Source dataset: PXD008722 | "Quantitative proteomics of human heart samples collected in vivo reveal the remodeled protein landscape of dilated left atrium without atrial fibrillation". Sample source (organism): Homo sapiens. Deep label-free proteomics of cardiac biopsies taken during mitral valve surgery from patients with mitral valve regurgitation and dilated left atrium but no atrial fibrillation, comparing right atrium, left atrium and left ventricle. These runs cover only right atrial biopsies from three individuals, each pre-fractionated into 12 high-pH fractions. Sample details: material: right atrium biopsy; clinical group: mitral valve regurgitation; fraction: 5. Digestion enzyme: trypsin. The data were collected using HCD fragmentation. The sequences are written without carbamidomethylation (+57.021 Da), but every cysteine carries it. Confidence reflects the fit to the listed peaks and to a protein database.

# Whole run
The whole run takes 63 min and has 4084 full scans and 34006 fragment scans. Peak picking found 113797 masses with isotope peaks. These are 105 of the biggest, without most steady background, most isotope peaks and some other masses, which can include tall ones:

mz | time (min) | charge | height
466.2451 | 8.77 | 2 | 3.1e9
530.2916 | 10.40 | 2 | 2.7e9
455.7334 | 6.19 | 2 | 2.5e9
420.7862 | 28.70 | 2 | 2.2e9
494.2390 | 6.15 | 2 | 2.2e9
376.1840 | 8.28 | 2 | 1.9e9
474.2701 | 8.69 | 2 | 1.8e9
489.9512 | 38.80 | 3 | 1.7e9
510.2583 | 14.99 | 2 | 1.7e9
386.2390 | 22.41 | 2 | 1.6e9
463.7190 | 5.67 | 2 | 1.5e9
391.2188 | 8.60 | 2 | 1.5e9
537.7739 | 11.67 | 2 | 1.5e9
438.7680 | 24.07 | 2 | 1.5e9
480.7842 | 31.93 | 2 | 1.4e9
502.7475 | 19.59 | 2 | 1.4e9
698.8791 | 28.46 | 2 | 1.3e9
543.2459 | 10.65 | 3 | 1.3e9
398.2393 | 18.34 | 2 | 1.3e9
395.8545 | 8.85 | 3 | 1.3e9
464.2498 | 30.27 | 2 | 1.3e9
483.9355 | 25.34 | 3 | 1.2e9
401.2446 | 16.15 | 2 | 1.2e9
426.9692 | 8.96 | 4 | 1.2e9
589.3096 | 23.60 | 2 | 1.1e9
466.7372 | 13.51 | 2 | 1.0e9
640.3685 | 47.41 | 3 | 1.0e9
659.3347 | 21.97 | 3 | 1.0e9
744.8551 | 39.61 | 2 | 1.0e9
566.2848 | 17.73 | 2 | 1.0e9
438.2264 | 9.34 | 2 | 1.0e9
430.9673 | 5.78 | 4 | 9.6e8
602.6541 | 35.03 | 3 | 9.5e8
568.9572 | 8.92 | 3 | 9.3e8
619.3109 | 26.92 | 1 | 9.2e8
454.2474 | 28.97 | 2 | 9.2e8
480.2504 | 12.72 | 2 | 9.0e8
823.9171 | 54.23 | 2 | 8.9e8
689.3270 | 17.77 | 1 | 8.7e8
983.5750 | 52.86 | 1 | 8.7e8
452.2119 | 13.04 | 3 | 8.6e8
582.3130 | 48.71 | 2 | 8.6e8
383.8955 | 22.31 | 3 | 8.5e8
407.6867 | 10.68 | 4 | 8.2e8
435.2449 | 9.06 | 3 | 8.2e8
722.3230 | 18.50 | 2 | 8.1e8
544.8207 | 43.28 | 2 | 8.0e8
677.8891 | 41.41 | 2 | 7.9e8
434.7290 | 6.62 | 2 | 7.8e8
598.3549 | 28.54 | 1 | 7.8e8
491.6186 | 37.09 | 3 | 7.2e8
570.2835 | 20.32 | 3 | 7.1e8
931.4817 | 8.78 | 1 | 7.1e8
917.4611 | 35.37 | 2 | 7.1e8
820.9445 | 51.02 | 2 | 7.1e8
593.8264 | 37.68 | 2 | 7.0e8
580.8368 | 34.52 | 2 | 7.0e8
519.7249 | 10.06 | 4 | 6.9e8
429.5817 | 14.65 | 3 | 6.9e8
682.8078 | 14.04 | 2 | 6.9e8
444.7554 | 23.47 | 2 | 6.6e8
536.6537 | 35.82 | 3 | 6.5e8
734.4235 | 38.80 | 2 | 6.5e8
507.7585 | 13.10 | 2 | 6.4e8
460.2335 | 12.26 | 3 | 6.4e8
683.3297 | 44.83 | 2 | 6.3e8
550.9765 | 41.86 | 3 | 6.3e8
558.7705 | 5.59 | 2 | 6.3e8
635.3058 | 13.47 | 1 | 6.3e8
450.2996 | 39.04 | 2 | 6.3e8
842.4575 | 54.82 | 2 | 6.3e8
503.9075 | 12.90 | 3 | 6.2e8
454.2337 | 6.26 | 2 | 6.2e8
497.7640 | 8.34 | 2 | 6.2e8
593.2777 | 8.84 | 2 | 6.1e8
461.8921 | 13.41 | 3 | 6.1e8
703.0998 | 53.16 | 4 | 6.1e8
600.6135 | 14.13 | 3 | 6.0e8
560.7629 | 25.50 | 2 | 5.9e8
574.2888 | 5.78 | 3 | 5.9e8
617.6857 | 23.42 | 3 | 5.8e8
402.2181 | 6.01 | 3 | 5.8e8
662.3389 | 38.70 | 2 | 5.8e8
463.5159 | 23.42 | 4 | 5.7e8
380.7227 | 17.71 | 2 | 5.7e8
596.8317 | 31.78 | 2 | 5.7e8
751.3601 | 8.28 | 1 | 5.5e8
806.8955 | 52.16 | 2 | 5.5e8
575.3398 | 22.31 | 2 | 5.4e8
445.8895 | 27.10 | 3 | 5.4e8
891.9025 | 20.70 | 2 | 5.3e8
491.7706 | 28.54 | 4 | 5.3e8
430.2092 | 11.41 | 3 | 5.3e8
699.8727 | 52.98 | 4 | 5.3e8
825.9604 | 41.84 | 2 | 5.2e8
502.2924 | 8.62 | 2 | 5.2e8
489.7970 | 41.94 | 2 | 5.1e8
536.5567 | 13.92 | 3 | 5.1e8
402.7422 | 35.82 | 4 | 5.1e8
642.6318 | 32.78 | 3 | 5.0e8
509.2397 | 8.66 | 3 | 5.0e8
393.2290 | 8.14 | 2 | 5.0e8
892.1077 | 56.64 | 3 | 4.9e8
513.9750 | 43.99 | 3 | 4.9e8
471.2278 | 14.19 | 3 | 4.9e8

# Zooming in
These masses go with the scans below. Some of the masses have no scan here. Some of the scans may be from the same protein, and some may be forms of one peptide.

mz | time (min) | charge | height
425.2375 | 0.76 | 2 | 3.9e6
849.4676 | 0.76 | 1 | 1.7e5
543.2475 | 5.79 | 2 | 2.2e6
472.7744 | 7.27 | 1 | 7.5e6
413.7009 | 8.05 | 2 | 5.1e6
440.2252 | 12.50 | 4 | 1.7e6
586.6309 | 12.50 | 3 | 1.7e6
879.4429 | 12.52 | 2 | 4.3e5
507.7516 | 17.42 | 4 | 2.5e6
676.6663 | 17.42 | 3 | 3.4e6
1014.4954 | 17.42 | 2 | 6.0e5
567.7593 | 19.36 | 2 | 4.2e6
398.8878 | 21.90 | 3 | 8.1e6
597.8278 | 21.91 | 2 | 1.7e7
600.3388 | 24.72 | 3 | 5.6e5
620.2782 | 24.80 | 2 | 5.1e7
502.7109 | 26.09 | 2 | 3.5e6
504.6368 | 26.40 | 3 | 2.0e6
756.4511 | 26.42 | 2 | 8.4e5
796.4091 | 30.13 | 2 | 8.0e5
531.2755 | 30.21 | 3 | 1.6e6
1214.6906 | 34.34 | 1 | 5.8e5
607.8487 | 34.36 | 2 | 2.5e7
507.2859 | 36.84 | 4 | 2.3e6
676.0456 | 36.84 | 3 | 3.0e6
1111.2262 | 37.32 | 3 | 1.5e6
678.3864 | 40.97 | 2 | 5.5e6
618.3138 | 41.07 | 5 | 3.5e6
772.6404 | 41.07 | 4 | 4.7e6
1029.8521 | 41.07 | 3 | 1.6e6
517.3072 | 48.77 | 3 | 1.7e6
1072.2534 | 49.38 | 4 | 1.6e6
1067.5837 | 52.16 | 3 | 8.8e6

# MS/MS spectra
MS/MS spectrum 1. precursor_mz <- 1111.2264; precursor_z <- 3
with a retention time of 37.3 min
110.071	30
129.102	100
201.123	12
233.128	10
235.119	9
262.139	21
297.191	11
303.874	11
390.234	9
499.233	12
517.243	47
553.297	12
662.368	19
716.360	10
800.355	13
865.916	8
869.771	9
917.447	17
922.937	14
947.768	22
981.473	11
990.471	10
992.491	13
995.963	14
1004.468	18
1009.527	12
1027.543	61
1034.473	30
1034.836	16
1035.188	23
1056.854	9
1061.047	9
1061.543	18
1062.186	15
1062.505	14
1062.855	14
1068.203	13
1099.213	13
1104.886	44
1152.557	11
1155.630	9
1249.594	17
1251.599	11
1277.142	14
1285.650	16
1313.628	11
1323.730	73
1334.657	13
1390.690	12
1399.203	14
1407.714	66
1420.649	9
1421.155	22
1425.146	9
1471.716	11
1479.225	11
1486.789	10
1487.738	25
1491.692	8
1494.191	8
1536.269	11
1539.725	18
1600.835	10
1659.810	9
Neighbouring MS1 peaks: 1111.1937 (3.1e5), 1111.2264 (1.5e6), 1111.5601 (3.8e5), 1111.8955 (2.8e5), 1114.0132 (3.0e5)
Best match: EVKCPFPSRPDNGFVNYPAKPTLYYKDK isolated at M+1
Confidence: near certain
Competing matches: none
Source protein: Beta-2-glycoprotein 1 (APOH, P02749)
Peaks accounted for:
ion	m/z
y1-H2O	129.102
a2	201.123
y2	262.139
int(PAK)	297.191
y3	390.234
b4-H2O	499.233
b4	517.243
y4	553.297
y11++	662.368
y5	716.360
b15++	865.916
b16++	922.937
b17-NH3++	995.963
b17++	1004.468
y17++	1009.527
y8	1027.543
parent-H2O+++	1104.886
b20++	1152.557
y9	1155.630
y22-NH3++	1277.142
y22++	1285.650
b11	1313.628
y11	1323.730
y24-NH3++	1399.203
y24++	1407.714
y25-NH3++	1479.225
y12	1486.789
y25++	1487.738
y13	1600.835

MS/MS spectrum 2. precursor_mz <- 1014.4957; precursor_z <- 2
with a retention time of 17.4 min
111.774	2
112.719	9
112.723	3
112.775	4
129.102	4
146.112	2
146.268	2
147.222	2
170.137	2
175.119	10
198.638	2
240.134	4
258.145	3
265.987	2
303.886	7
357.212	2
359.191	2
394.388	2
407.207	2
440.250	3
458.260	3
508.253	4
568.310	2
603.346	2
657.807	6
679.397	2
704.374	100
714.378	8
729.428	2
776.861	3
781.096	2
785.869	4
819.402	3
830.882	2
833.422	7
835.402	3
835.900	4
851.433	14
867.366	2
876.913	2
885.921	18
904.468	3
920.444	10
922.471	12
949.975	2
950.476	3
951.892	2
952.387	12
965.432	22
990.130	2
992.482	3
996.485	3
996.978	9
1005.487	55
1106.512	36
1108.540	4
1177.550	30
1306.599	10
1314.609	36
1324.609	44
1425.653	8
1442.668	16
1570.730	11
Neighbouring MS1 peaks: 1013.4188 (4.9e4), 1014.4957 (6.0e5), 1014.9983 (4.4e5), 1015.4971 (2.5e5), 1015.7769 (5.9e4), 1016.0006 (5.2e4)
Best match: EKTVQQHAGETDPVTTMR
Confidence: near certain
Competing matches: none
Source protein: Hydroxyacylglutathione hydrolase, mitochondrial (HAGH, Q16775)
Peaks accounted for:
ion	m/z
y1	175.119
b2-H2O	240.134
b2	258.145
b3	359.191
y3	407.207
b4-H2O	440.250
b4	458.260
y4	508.253
b5-H2O	568.310
y12++	657.807
y6	704.374
b6	714.378
y14-H2O++	776.861
y14++	785.869
y7	819.402
b7-H2O	833.422
y15++	835.402
y15++ 13C	835.900
b7	851.433
y16-H2O++	876.913
y16++	885.921
b8-H2O	904.468
y8	920.444
b8	922.471
y17++	949.975
y17++ 13C	950.476
parent-H2O++	1005.487
y10	1106.512
b10	1108.540
y11	1177.550
b12-H2O	1306.599
y12	1314.609
b12	1324.609
y13-NH3	1425.653
y13	1442.668
y14	1570.730

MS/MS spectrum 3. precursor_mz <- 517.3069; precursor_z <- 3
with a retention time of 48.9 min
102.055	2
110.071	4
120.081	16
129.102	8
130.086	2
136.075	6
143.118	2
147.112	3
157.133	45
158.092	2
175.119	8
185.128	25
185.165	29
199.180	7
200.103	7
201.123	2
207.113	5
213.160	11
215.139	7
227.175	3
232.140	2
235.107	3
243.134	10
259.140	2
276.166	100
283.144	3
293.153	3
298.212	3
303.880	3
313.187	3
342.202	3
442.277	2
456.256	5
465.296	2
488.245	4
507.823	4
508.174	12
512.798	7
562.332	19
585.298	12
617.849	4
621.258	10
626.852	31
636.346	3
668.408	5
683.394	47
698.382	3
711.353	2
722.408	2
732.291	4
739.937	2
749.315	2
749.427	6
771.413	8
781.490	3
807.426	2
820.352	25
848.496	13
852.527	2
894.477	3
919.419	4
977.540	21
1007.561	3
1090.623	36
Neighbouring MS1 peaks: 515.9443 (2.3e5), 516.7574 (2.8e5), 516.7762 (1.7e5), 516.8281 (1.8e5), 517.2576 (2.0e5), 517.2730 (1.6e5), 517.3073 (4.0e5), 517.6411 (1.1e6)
Best match: ALLEVLGRLPPDTR
Confidence: near certain
Competing matches: none
Source protein: Hydroxyacylglutathione hydrolase, mitochondrial (HAGH, Q16775)
Peaks accounted for:
ion	m/z
Imm-E	102.055
a2	157.133
y1-NH3	158.092
y1	175.119
b2	185.128
int(VL-CO)	185.165
int(LL-CO)	199.180
int(VL)	213.160
int(LE-CO)	215.139
int(LL)	227.175
int(LE)	243.134
y2-NH3	259.140
y2	276.166
y5++	293.153
b3	298.212
int(LEV)	342.202
y8++	456.256
y4	488.245
y9++	512.798
y10++	562.332
y5	585.298
y11-H2O++	617.849
y11++	626.852
y12++	683.394
y6	698.382
y13++	739.937
b8	852.527
y8-NH3	894.477
y9-NH3	1007.561

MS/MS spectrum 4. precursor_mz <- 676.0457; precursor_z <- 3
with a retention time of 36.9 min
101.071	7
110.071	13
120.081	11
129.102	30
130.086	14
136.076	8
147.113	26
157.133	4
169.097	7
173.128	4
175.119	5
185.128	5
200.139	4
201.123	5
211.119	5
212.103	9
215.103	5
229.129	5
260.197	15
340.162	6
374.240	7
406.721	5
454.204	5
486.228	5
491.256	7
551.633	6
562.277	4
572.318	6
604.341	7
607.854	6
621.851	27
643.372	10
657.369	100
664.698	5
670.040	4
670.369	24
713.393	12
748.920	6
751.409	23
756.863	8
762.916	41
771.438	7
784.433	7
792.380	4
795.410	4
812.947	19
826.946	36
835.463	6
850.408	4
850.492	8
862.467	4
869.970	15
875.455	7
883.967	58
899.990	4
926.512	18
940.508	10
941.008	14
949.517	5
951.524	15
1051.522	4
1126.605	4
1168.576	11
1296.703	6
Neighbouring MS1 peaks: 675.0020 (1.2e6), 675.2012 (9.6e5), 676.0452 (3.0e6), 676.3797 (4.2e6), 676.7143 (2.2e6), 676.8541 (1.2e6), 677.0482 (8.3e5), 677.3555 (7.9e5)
Best match: AREEGIRLFAVAPNQNLK
Confidence: near certain
Competing matches: none
Source protein: Collagen alpha-2(VI) chain (COL6A2, P12110)
Peaks accounted for:
ion	m/z
Imm-Q	101.071
Imm-F	120.081
y1-H2O	129.102
y1-NH3	130.086
y1	147.113
int(AP)	169.097
b2-NH3	211.119
int(PN)	212.103
y2	260.197
b3-NH3	340.162
y3	374.240
b7++	406.721
int(PNQN)	454.204
b4	486.228
b10++	572.318
b11++	621.851
b12++	657.369
parent-H2O+++	670.040
parent-NH3+++	670.369
y6	713.393
b14++	762.916
y7	784.433
b7-NH3	795.410
b15++	826.946
b16-NH3++	875.455
b16++	883.967
y16++	899.990
b17++	940.508
b17++ 13C	941.008
b10-NH3	1126.605
b12-NH3	1296.703

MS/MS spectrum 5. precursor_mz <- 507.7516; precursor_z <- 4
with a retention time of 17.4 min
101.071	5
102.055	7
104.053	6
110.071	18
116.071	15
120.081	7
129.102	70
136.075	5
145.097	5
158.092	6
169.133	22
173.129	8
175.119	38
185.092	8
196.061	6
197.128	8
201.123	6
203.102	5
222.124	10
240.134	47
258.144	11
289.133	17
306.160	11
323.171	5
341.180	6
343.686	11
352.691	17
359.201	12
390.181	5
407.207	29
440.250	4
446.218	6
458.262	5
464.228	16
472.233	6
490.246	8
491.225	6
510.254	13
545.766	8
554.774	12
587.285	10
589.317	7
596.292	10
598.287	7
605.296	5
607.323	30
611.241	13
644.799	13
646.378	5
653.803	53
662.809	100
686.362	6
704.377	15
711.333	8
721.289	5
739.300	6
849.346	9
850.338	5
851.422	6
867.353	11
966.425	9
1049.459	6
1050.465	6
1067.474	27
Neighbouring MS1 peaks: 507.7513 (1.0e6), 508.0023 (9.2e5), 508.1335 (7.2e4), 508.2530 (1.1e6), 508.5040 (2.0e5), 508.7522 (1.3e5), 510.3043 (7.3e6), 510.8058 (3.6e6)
The same neutral mass as scan 2, at another charge and at about the same time. The peaks in common include that scan's b2, b4, y1, y3 and y6.
Best match: EKTVQQHAGETDPVTTMR
Confidence: near certain
Competing matches: none
Source protein: Hydroxyacylglutathione hydrolase, mitochondrial (HAGH, Q16775)
Peaks accounted for:
ion	m/z
Imm-Q	101.071
a1	102.055
Imm-M	104.053
Imm-H	110.071
y1-NH3	158.092
int(PV-CO)	169.133
int(TV-CO)	173.129
y1	175.119
int(TT-H2O)	185.092
int(PV)	197.128
int(TV)	201.123
int(TT)	203.102
b2-H2O	240.134
b2	258.144
y2-NH3	289.133
y2	306.160
b3-H2O	341.180
y6-H2O++	343.686
y6++	352.691
y3-NH3	390.181
y3	407.207
b4-H2O	440.250
b4	458.262
b9++	490.246
y4-NH3	491.225
b10-H2O++	545.766
b10++	554.774
y5-H2O	589.317
b11-H2O++	596.292
b11++	605.296
y5	607.323
b12-H2O++	653.803
b12++	662.809
y6-H2O	686.362
y6	704.377
b13++	711.333

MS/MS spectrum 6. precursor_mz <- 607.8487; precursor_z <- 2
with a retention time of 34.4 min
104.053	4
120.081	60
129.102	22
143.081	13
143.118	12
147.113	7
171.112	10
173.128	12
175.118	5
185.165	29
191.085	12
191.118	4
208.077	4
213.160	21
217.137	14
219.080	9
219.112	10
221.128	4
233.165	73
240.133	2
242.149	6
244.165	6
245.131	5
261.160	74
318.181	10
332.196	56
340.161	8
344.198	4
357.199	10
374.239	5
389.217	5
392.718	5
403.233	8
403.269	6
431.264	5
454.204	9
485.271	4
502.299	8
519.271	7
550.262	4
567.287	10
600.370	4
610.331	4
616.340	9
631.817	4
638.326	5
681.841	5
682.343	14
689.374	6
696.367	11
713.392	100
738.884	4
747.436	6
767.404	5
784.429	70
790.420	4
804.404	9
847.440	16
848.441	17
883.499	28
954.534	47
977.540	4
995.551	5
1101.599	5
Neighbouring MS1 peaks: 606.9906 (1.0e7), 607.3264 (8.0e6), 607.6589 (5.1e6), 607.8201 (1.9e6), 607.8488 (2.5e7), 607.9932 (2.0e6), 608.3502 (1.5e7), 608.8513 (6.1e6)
Compared with scan 4, the neutral mass is about 811.43 Da lighter. Recurring here: scan 4's y1, y3 and y7.
Best match: LFAVAPNQNLK
Confidence: near certain
Competing matches: none
Source protein: Collagen alpha-2(VI) chain (COL6A2, P12110)
Peaks accounted for:
ion	m/z
Imm-F	120.081
y1-H2O	129.102
int(AV-CO)	143.118
y1	147.113
int(AV)	171.112
int(FA-CO)	191.118
int(FA)	219.112
a2	233.165
int(AVA)	242.149
b2	261.160
int(FAV)	318.181
b3	332.196
int(PNQ)	340.161
y6++	357.199
y3	374.239
int(FAVA)	389.217
y7++	392.718
a4	403.269
b4	431.264
int(PNQN)	454.204
y4-NH3	485.271
b5	502.299
int(PNQNL)	567.287
y5	616.340
b7-NH3	696.367
b7	713.392
y7-NH3	767.404
y7	784.429
y8	883.499
y9	954.534
y10	1101.599
Apparently also in the isolation window: VIMITGDNKGTAVAICR, 3+, precursor 606.99. Ions: y1 175.118, b2 213.160, b3 344.198, y4 519.271, y6 689.374, y7 790.420, y8 847.440

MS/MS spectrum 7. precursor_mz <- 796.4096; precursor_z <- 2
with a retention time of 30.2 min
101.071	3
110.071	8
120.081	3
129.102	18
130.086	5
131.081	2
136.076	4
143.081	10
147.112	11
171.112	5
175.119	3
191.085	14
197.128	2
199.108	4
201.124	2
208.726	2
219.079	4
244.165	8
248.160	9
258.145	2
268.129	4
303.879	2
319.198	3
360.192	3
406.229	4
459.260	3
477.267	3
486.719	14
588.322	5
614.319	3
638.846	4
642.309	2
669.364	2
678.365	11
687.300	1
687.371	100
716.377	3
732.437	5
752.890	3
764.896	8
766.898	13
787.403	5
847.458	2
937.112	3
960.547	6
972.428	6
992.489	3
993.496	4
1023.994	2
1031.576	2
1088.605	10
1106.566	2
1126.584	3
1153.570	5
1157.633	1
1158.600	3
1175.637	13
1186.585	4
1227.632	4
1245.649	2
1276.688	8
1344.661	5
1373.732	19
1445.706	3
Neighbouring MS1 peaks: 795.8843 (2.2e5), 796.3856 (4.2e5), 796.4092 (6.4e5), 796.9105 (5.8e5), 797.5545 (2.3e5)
Best match: SMPTSGALDRVASATK
Confidence: near certain
Competing matches: none
Source protein: Phosphoglucomutase-1 (PGM1, P36871)
Peaks accounted for:
ion	m/z
y1-H2O	129.102
y1-NH3	130.086
y1	147.112
int(VA)	171.112
a2	191.085
int(PT)	199.108
b2	219.079
y2	248.160
int(VAS)	258.145
y3	319.198
y4	406.229
y5-H2O	459.260
y5	477.267
y12++	588.322
y13++	638.846
y14-H2O++	678.365
y14++	687.371
y7	732.437
y15++	752.890
parent-H2O++	787.403
y8	847.458
y9	960.547
y10	1031.576
y11	1088.605
y12-H2O	1157.633
y12-NH3	1158.600
y12	1175.637
b12	1186.585
y13	1276.688
b14	1344.661
y14	1373.732
b15	1445.706

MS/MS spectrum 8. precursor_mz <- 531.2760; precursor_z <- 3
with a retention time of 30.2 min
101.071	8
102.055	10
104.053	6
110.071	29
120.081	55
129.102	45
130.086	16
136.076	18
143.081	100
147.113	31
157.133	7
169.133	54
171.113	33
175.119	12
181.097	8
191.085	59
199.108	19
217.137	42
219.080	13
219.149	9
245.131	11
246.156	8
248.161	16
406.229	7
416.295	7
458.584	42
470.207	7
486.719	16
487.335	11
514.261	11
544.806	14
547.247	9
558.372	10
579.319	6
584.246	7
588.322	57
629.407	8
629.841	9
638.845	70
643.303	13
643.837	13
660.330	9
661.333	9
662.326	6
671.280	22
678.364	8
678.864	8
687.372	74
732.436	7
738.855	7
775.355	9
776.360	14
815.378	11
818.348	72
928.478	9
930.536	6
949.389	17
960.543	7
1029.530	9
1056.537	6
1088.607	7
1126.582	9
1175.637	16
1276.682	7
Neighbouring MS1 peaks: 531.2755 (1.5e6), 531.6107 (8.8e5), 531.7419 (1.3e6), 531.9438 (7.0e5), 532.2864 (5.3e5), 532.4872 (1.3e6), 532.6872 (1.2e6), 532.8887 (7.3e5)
The same neutral mass as scan 7, in a different charge state and at about the same time. Shared peaks include that scan's y7, y9, y11, y12, y12++, y13, y13++ and y14++.
Best match: SMPTSGALDRVASATK
Confidence: near certain
Competing matches: none
Source protein: Phosphoglucomutase-1 (PGM1, P36871)
Peaks accounted for:
ion	m/z
Imm-M	104.053
y1-H2O	129.102
y1-NH3	130.086
y1	147.113
a2	191.085
b2	219.080
y2	248.161
y4	406.229
y14+++	458.584
y11++	544.806
y12-H2O++	579.319
y12++	588.322
y13-H2O++	629.841
y13++	638.845
y14-H2O++	678.364
y14-NH3++	678.864
y14++	687.372
y7	732.436
y9	960.543
y11	1088.607
y12	1175.637
y13	1276.682

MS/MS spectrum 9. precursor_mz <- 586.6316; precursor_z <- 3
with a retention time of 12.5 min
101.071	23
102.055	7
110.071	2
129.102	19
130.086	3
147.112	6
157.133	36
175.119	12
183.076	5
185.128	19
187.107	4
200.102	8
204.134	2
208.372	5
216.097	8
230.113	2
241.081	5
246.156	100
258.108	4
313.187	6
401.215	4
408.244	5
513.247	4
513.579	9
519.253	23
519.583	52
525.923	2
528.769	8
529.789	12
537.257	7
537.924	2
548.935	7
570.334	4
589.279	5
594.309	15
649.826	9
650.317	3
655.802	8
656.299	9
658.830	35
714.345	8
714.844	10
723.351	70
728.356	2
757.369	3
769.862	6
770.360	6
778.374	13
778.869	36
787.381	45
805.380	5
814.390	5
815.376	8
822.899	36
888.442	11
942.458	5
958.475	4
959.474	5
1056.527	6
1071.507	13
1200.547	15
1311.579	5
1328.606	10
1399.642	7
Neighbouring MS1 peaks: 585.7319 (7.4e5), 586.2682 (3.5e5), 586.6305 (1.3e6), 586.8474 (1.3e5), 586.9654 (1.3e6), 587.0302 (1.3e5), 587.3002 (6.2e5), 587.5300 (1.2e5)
Best match: LAQEEENEKLRGDAR
Confidence: near certain
Competing matches: none
Source protein: Ankyrin repeat domain-containing protein 2 (ANKRD2, Q9GZV1)
Peaks accounted for:
ion	m/z
Imm-Q	101.071
Imm-E	102.055
a2	157.133
y1	175.119
b2	185.128
int(AQ)	200.102
int(QE-CO)	230.113
y2	246.156
int(QE)	258.108
b3	313.187
y7++	408.244
y9++	529.789
y14+++	548.935
y10++	594.309
y11-H2O++	649.826
y11-NH3++	650.317
y11++	658.830
y12-H2O++	714.345
y12-NH3++	714.844
y12++	723.351
y13-H2O++	778.374
y13-NH3++	778.869
y13++	787.381
y14-NH3++	814.390
y14++	822.899

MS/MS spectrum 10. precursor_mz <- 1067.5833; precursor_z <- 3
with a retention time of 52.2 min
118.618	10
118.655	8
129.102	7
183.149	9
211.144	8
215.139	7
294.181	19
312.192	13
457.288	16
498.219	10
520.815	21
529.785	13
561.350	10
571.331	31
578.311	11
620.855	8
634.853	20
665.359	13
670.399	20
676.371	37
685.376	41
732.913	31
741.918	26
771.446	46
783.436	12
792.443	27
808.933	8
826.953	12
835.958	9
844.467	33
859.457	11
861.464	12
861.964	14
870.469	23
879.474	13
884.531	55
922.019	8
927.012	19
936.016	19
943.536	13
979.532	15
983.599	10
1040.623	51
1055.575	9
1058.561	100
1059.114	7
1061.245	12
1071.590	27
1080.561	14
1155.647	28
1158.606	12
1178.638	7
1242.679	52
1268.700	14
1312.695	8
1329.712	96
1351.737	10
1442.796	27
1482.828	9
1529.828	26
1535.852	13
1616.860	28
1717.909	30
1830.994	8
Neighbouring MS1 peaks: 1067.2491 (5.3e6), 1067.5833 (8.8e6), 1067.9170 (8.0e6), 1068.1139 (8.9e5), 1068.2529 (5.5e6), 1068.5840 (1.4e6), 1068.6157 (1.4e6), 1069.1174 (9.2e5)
Best match: unidentified

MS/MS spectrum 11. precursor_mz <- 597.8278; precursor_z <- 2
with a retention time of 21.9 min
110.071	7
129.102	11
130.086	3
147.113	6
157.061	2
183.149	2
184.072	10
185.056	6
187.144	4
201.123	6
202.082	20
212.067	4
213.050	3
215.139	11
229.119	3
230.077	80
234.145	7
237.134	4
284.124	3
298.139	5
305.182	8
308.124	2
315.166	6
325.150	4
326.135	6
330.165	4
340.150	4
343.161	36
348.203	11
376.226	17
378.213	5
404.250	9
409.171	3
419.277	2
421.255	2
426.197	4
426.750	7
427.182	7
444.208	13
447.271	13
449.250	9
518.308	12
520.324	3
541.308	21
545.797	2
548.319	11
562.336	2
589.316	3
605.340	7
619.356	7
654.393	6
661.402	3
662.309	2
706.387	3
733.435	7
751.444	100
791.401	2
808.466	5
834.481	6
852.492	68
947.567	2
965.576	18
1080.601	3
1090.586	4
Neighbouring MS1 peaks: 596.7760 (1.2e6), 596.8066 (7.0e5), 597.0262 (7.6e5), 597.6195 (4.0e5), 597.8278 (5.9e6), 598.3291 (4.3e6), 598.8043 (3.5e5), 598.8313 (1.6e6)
Best match: NDITPLHVASK
Confidence: near certain
Competing matches: none
Source protein: Ankyrin-3 (ANK3, Q12955)
Peaks accounted for:
ion	m/z
Imm-H	110.071
y1-H2O	129.102
y1-NH3	130.086
y1	147.113
int(IT-CO)	187.144
int(DI-CO)	201.123
a2	202.082
b2-H2O	212.067
b2-NH3	213.050
int(IT)	215.139
int(DI)	229.119
b2	230.077
y2	234.145
int(HV)	237.134
y3	305.182
a3	315.166
b3-H2O	325.150
b3-NH3	326.135
int(DIT)	330.165
b3	343.161
int(PLH)	348.203
y7++	376.226
y4	404.250
int(LHVA)	421.255
b4-H2O	426.197
y8++	426.750
b4-NH3	427.182
b4	444.208
int(PLHV)	447.271
int(TPLH)	449.250
int(PLHVA)	518.308
y5	541.308
parent-NH3++	589.316
int(PLHVAS)	605.340
y6	654.393
y7-H2O	733.435
y7	751.444
b7	791.401
y8-H2O	834.481
y8	852.492
y9-H2O	947.567
y9	965.576
y10	1080.601

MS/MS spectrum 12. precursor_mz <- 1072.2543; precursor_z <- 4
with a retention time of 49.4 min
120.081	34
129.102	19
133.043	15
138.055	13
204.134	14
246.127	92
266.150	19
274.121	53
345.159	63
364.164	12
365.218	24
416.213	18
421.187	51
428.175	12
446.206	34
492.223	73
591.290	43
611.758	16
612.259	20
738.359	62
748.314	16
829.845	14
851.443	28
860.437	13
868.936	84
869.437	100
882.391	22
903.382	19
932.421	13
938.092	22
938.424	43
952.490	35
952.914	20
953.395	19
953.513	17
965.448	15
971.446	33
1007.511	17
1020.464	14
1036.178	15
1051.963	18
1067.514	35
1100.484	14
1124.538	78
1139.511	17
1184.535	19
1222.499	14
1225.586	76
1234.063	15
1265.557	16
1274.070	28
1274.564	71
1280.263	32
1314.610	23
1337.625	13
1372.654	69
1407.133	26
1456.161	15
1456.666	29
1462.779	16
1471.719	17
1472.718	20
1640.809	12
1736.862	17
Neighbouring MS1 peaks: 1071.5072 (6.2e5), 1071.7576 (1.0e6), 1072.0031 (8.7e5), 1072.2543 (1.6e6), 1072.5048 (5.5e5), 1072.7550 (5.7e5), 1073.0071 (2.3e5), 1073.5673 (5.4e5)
Best match: CLATPCHTSGHICYFVSKPGGSEPPAVFTGDTLFVAGCGK isolated at M+3
Confidence: near certain
Competing matches: none
Source protein: Hydroxyacylglutathione hydrolase, mitochondrial (HAGH, Q16775)
Peaks accounted for:
ion	m/z
Imm-F	120.081
y1-H2O	129.102
a1	133.043
y2	204.134
a2	246.127
int(PPA)	266.150
b2	274.121
b3	345.159
y3	364.164
int(PPAV)	365.218
y4	421.187
int(PGGSE)	428.175
b4	446.206
y5	492.223
y6	591.290
b11++	611.758
b11++ 13C	612.259
y7	738.359
b13++	748.314
b14++	829.845
y8	851.443
y17++	868.936
y17++ 13C	869.437
b15++	903.382
b26+++	938.092
b26+++ 13C	938.424
y9	952.490
b16++	952.914
b18-NH3++	1051.963
y10	1067.514
b19-NH3++	1100.484
y11	1124.538
b11	1222.499
y12	1225.586
b23-NH3++	1265.557
b23++	1274.070
b23++ 13C	1274.564
y13	1372.654
b27++	1456.161
b27++ 13C	1456.666
y14	1471.719
y14 13C	1472.718
y17	1736.862

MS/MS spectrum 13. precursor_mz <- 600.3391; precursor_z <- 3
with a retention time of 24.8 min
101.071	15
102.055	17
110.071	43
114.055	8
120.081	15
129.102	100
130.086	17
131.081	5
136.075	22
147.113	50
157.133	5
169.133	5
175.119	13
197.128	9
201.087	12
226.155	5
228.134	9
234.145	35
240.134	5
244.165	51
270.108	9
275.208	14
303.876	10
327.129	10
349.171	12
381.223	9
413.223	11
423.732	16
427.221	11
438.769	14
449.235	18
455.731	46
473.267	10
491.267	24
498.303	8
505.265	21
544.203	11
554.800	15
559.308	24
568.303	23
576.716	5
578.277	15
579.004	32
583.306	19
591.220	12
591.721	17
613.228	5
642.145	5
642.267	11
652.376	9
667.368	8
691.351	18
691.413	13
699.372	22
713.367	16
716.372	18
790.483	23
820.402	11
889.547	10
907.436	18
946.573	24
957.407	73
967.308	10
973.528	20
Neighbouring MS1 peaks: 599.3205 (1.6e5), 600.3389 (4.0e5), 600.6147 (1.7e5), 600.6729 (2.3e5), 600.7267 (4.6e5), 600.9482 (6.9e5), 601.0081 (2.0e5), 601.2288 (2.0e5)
Best match: IRIDAM(ox)HGVVGPYVKK
Confidence: near certain
Competing matches: none
Source protein: Phosphoglucomutase-1 (PGM1, P36871)
Peaks accounted for:
ion	m/z
Imm-H	110.071
y1-H2O	129.102
y1-NH3	130.086
Imm-Y	136.075
y1	147.113
y2	275.208
b7++	427.221
b8++	455.731
b4	498.303
b9++	505.265
b10++	554.800
parent-CH4SO+++	579.004
b11++	583.306
b6-CH4SO	652.376
y6	691.413
b13++	713.367
b6	716.372
y7	790.483
y8	889.547
y9	946.573

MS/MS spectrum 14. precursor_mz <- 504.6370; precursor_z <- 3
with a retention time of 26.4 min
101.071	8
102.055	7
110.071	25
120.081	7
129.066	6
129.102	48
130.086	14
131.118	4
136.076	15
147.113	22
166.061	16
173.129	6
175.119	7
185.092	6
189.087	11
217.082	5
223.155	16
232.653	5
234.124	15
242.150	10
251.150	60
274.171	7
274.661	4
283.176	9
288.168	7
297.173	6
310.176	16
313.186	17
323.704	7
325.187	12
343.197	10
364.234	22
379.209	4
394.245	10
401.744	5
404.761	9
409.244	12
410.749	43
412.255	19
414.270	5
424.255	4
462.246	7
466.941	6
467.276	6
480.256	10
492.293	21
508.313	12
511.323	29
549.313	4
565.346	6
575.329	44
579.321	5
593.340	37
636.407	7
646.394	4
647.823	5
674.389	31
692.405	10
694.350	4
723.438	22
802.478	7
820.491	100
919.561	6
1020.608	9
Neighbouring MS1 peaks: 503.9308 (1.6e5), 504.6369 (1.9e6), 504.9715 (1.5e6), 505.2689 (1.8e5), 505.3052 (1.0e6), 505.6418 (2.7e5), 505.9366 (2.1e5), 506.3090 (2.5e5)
Best match: LHLQTVPSKVVYK
Confidence: near certain
Competing matches: none
Source protein: Small ribosomal subunit protein uS3m (MRPS24, Q96EL2)
Peaks accounted for:
ion	m/z
Imm-Q	101.071
Imm-H	110.071
y1-H2O	129.102
y1-NH3	130.086
Imm-Y	136.076
y1	147.113
int(PS)	185.092
a2	223.155
int(LQ)	242.150
b2	251.150
b5-H2O++	288.168
b5++	297.173
y2	310.176
int(PSK)	313.186
int(LQT-H2O)	325.187
int(LQT)	343.197
b3	364.234
int(HLQ)	379.209
y7-H2O++	401.744
y3	409.244
y7++	410.749
int(VPSK)	412.255
int(SKVV)	414.270
y12+++	466.941
y12+++ 13C	467.276
int(HLQT)	480.256
b4	492.293
y4	508.313
int(PSKVV)	511.323
a5	565.346
b5-H2O	575.329
b5	593.340
y5	636.407
int(PSKVVY)	674.389
b6	692.405
y6	723.438
y7-H2O	802.478
y7	820.491
y8	919.561
y9	1020.608

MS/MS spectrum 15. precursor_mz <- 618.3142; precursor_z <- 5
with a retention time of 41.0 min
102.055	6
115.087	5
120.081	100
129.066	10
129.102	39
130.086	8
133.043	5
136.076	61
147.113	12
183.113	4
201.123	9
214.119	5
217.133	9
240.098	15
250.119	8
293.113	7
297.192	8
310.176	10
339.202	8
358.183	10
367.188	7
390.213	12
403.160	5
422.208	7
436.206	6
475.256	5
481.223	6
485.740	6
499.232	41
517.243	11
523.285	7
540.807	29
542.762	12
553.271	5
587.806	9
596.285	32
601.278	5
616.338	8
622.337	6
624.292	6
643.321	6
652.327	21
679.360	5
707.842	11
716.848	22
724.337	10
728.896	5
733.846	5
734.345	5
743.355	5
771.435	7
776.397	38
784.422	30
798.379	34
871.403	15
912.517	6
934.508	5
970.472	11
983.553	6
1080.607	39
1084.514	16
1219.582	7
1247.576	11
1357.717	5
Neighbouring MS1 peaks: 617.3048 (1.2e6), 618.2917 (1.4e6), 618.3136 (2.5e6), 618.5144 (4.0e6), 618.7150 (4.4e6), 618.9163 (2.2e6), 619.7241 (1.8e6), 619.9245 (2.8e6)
Best match: EVKCPFPSRPDNGFVNYPAKPTLYYK
Confidence: very likely
Competing matches: none
Source protein: Beta-2-glycoprotein 1 (APOH, P02749)
Peaks accounted for:
ion	m/z
a1	102.055
Imm-F	120.081
y1-H2O	129.102
y1-NH3	130.086
Imm-C(cam)	133.043
Imm-Y	136.076
y1	147.113
a2	201.123
int(VN)	214.119
b4-H2O++	250.119
int(PAK)	297.192
y2	310.176
b3-H2O	339.202
int(PTLY)	475.256
b4-H2O	499.232
b4	517.243
y9++	540.807
b9-NH3++	542.762
int(PSRPD)	553.271
b5-H2O	596.285
y10++	622.337
y11++	679.360
y12++	728.896
b13-H2O++	733.846
b13-H2O++ 13C	734.345
b6-H2O	743.355
y20+++	776.397
y6	784.422
y7	912.517
y8	983.553
y9	1080.607
b9-NH3	1084.514
y11	1357.717

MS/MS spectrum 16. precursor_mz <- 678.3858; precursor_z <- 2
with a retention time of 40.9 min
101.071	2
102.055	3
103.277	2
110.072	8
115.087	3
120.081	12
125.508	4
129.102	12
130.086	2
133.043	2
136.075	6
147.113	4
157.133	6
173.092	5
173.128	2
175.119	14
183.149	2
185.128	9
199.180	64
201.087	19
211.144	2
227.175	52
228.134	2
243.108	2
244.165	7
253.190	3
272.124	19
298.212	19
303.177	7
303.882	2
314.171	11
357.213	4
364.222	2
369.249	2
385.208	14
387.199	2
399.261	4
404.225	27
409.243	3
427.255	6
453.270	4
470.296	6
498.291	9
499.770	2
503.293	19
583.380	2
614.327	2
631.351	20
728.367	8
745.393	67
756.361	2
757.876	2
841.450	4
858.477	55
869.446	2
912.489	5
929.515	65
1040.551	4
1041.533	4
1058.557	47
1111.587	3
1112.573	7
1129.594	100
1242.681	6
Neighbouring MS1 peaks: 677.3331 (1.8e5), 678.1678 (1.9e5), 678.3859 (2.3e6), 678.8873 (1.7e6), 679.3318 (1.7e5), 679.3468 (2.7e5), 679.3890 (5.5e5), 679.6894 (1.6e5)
Best match: LLAEALNQVTQR
Confidence: near certain
Competing matches: none
Source protein: Protein kinase C delta type (PRKCD, Q05655)
Peaks accounted for:
ion	m/z
Imm-Q	101.071
Imm-E	102.055
int(LA-CO)	157.133
int(AE-CO)	173.092
y1	175.119
int(LA)	185.128
a2	199.180
int(AE)	201.087
b2	227.175
int(LN)	228.134
int(NQ)	243.108
int(AEA)	272.124
b3	298.212
y2	303.177
int(LAE)	314.171
int(LAEA)	385.208
y3-NH3	387.199
a4	399.261
y3	404.225
b4-H2O	409.243
b4	427.255
a5	470.296
b5	498.291
y4	503.293
y5-NH3	614.327
y5	631.351
y6-NH3	728.367
y6	745.393
y7-NH3	841.450
y7	858.477
y8-NH3	912.489
y8	929.515
y9-H2O	1040.551
y9-NH3	1041.533
y9	1058.557
y10-H2O	1111.587
y10-NH3	1112.573
y10	1129.594
y11	1242.681

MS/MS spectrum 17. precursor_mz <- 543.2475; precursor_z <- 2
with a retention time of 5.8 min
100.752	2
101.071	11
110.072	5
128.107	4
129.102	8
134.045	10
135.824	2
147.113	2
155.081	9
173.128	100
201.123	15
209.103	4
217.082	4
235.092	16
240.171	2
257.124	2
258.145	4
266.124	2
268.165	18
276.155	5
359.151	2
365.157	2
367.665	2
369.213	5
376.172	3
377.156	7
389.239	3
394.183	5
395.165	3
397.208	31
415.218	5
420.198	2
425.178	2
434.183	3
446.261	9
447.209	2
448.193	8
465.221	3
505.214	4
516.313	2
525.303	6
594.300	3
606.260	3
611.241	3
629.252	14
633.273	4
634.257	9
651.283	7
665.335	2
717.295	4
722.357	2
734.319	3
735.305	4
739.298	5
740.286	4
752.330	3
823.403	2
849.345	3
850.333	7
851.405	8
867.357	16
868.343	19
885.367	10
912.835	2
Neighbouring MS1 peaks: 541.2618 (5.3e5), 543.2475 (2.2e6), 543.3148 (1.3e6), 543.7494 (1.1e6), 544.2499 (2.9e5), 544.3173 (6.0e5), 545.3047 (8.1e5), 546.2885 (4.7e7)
Best match: TVQQHAGETD
Confidence: near certain
Competing matches: none
Source protein: Hydroxyacylglutathione hydrolase, mitochondrial (HAGH, Q16775)
Peaks accounted for:
ion	m/z
Imm-Q	101.071
Imm-H	110.072
y1	134.045
a2	173.128
b2	201.123
int(HA)	209.103
y2-H2O	217.082
y2	235.092
int(QQ)	257.124
int(QH)	266.124
int(QQH)	394.183
int(HAGE)	395.165
y8-H2O++	434.183
int(QQHA)	465.221
b5	594.300
y6-H2O	611.241
y6	629.252
b6	665.335
b7	722.357
y7-H2O	739.298
y7-NH3	740.286
a8	823.403
b8	851.405
y8-H2O	867.357
y8-NH3	868.343
y8	885.367

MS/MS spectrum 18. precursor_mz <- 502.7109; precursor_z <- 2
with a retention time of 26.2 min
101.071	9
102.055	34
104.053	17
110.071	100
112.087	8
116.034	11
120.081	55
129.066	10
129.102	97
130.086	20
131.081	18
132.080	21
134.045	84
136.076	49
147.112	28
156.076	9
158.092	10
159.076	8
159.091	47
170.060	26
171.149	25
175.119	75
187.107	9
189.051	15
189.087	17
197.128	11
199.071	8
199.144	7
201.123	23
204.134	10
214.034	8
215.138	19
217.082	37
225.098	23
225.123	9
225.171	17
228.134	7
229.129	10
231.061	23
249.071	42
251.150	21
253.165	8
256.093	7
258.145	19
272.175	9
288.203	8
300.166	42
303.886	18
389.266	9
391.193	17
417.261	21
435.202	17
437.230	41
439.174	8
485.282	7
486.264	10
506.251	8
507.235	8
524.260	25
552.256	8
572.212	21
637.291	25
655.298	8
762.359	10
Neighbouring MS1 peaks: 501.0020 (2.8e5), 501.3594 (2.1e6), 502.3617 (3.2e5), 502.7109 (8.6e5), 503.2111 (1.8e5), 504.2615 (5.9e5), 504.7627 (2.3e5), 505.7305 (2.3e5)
Best match: no confident match

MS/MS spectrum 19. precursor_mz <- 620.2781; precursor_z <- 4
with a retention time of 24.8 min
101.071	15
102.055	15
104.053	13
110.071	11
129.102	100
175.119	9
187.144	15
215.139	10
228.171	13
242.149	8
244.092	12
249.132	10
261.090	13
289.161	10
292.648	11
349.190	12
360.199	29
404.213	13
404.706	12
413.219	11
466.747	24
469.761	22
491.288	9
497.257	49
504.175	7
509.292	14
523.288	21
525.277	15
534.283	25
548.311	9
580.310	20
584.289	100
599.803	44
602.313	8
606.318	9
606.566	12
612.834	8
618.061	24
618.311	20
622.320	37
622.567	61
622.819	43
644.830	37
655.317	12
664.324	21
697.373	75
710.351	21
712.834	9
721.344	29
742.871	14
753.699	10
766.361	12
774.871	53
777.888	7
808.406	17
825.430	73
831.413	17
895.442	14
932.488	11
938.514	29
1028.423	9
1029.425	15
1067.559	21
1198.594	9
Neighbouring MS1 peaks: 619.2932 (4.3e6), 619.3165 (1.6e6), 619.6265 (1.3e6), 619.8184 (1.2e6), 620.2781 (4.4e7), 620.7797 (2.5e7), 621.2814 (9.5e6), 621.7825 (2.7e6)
Best match: none found

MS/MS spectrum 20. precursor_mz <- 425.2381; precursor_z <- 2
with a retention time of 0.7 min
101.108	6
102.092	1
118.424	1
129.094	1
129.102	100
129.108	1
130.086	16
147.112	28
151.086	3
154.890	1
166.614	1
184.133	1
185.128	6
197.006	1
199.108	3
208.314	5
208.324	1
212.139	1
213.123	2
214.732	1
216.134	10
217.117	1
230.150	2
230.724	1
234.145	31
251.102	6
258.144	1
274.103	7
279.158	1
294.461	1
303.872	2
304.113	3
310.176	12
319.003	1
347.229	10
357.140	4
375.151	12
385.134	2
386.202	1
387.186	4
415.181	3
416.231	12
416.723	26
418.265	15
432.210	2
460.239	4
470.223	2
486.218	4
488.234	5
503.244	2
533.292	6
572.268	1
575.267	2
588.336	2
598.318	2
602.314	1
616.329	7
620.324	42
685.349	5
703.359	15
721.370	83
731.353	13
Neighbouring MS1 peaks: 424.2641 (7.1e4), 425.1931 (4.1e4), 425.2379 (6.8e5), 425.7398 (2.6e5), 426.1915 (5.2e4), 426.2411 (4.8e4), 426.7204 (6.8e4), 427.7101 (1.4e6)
Best match: KTSDALSK
Confidence: near certain
Competing matches: none
Source protein: B-cell receptor-associated protein 29 (BCAP29, Q9UHQ4)
Peaks accounted for:
ion	m/z
a1	101.108
y1-H2O	129.102
y1-NH3	130.086
y1	147.112
int(AL)	185.128
b2-H2O	212.139
b2-NH3	213.123
y2-H2O	216.134
y2-NH3	217.117
b2	230.150
y2	234.145
y5-H2O++	258.144
int(SDA)	274.103
int(TSD)	304.113
y3	347.229
int(TSDA)	375.151
int(SDAL)	387.186
b4-NH3	415.181
parent-H2O++	416.231
parent-NH3++	416.723
y4	418.265
b4	432.210
b5-NH3	486.218
b5	503.244
y5	533.292
a6	588.336
b6-H2O	598.318
y6-H2O	602.314
b6	616.329
y6	620.324
b7-H2O	685.349
b7	703.359
y7	721.370

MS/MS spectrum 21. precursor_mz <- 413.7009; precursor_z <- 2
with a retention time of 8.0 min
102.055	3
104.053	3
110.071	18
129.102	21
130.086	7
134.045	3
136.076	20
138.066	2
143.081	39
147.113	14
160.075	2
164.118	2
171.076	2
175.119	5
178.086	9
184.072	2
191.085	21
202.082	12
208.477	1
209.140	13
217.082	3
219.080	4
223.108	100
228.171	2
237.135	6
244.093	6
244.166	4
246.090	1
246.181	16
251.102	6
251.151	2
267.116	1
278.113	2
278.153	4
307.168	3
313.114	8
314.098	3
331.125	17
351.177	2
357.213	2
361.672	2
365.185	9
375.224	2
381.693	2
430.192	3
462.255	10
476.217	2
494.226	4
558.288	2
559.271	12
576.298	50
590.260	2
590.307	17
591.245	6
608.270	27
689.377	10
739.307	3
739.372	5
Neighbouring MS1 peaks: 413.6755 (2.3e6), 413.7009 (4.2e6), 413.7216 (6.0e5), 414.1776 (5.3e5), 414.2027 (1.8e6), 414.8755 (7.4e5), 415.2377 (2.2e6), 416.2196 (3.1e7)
Best match: SYNSEVK
Confidence: near certain
Competing matches: none
Source protein: CD109 antigen (CD109, Q6YHK3)
Peaks accounted for:
ion	m/z
Imm-E	102.055
y1-H2O	129.102
y1-NH3	130.086
Imm-Y	136.076
y1	147.113
int(NS-H2O)	184.072
int(NS)	202.082
int(SE)	217.082
a2	223.108
y2-H2O	228.171
y2	246.181
b2	251.102
int(YN)	278.113
int(NSE-H2O)	313.114
int(NSE)	331.125
y3-H2O	357.213
y6-NH3++	361.672
y3	375.224
int(NSEV)	430.192
y4	462.255
y5-H2O	558.288
y5-NH3	559.271
y5	576.298

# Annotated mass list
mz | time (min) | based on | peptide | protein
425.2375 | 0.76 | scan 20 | KTSDALSK | BCAP29
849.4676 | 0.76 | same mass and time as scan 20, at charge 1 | KTSDALSK | BCAP29
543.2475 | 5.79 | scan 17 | TVQQHAGETD | HAGH
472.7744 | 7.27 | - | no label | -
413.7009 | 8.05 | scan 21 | SYNSEVK | CD109
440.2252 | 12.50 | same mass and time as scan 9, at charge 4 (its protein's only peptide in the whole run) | LAQEEENEKLRGDAR | ANKRD2 (rests on one peptide)
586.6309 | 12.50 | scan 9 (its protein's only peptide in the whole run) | LAQEEENEKLRGDAR | ANKRD2 (rests on one peptide)
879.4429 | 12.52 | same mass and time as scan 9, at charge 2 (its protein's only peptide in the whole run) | LAQEEENEKLRGDAR | ANKRD2 (rests on one peptide)
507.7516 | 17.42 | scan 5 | EKTVQQHAGETDPVTTMR | HAGH
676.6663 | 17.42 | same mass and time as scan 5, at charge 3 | EKTVQQHAGETDPVTTMR | HAGH
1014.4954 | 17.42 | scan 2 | EKTVQQHAGETDPVTTMR | HAGH
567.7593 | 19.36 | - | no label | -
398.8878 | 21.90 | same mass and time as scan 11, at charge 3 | NDITPLHVASK | ANK3
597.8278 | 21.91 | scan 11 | NDITPLHVASK | ANK3
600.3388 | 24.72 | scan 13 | IRIDAM(ox)HGVVGPYVKK | PGM1
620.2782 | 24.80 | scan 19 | no label | -
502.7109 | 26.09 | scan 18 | no label | -
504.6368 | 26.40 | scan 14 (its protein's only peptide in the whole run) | LHLQTVPSKVVYK | MRPS24 (rests on one peptide)
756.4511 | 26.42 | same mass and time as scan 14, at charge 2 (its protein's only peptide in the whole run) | LHLQTVPSKVVYK | MRPS24 (rests on one peptide)
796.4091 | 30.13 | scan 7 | SMPTSGALDRVASATK | PGM1
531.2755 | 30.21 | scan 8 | SMPTSGALDRVASATK | PGM1
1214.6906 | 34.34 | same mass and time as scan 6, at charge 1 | LFAVAPNQNLK | COL6A2
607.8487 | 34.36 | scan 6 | LFAVAPNQNLK | COL6A2
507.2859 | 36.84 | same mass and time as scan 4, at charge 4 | AREEGIRLFAVAPNQNLK | COL6A2
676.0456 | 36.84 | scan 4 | AREEGIRLFAVAPNQNLK | COL6A2
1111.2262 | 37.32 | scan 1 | EVKCPFPSRPDNGFVNYPAKPTLYYKDK isolated at M+1 | APOH
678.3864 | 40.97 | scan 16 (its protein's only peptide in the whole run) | LLAEALNQVTQR | PRKCD (rests on one peptide)
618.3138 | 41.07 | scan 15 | EVKCPFPSRPDNGFVNYPAKPTLYYK | APOH
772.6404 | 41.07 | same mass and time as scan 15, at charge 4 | EVKCPFPSRPDNGFVNYPAKPTLYYK | APOH
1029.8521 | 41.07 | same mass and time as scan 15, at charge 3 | EVKCPFPSRPDNGFVNYPAKPTLYYK | APOH
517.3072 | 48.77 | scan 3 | ALLEVLGRLPPDTR | HAGH
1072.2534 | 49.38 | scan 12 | CLATPCHTSGHICYFVSKPGGSEPPAVFTGDTLFVAGCGK isolated at M+3 | HAGH
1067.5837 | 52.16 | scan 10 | no label | -

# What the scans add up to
- Scans 1 and 15: 2 peptides of Beta-2-glycoprotein 1 (APOH, P02749). These scans cover residues 202-229 of its 345 residues.
- Scans 2, 3, 5, 12 and 17: 4 peptides of Hydroxyacylglutathione hydrolase, mitochondrial (HAGH, Q16775). These scans cover residues 152-191, 203-216 and 277-294 of its 308 residues.
- Scans 4 and 6: 2 peptides of Collagen alpha-2(VI) chain (COL6A2, P12110). These scans cover residues 180-197 of its 1019 residues.
- Scans 7, 8 and 13: 2 peptides of Phosphoglucomutase-1 (PGM1, P36871). These scans cover residues 220-235 and 334-349 of its 562 residues.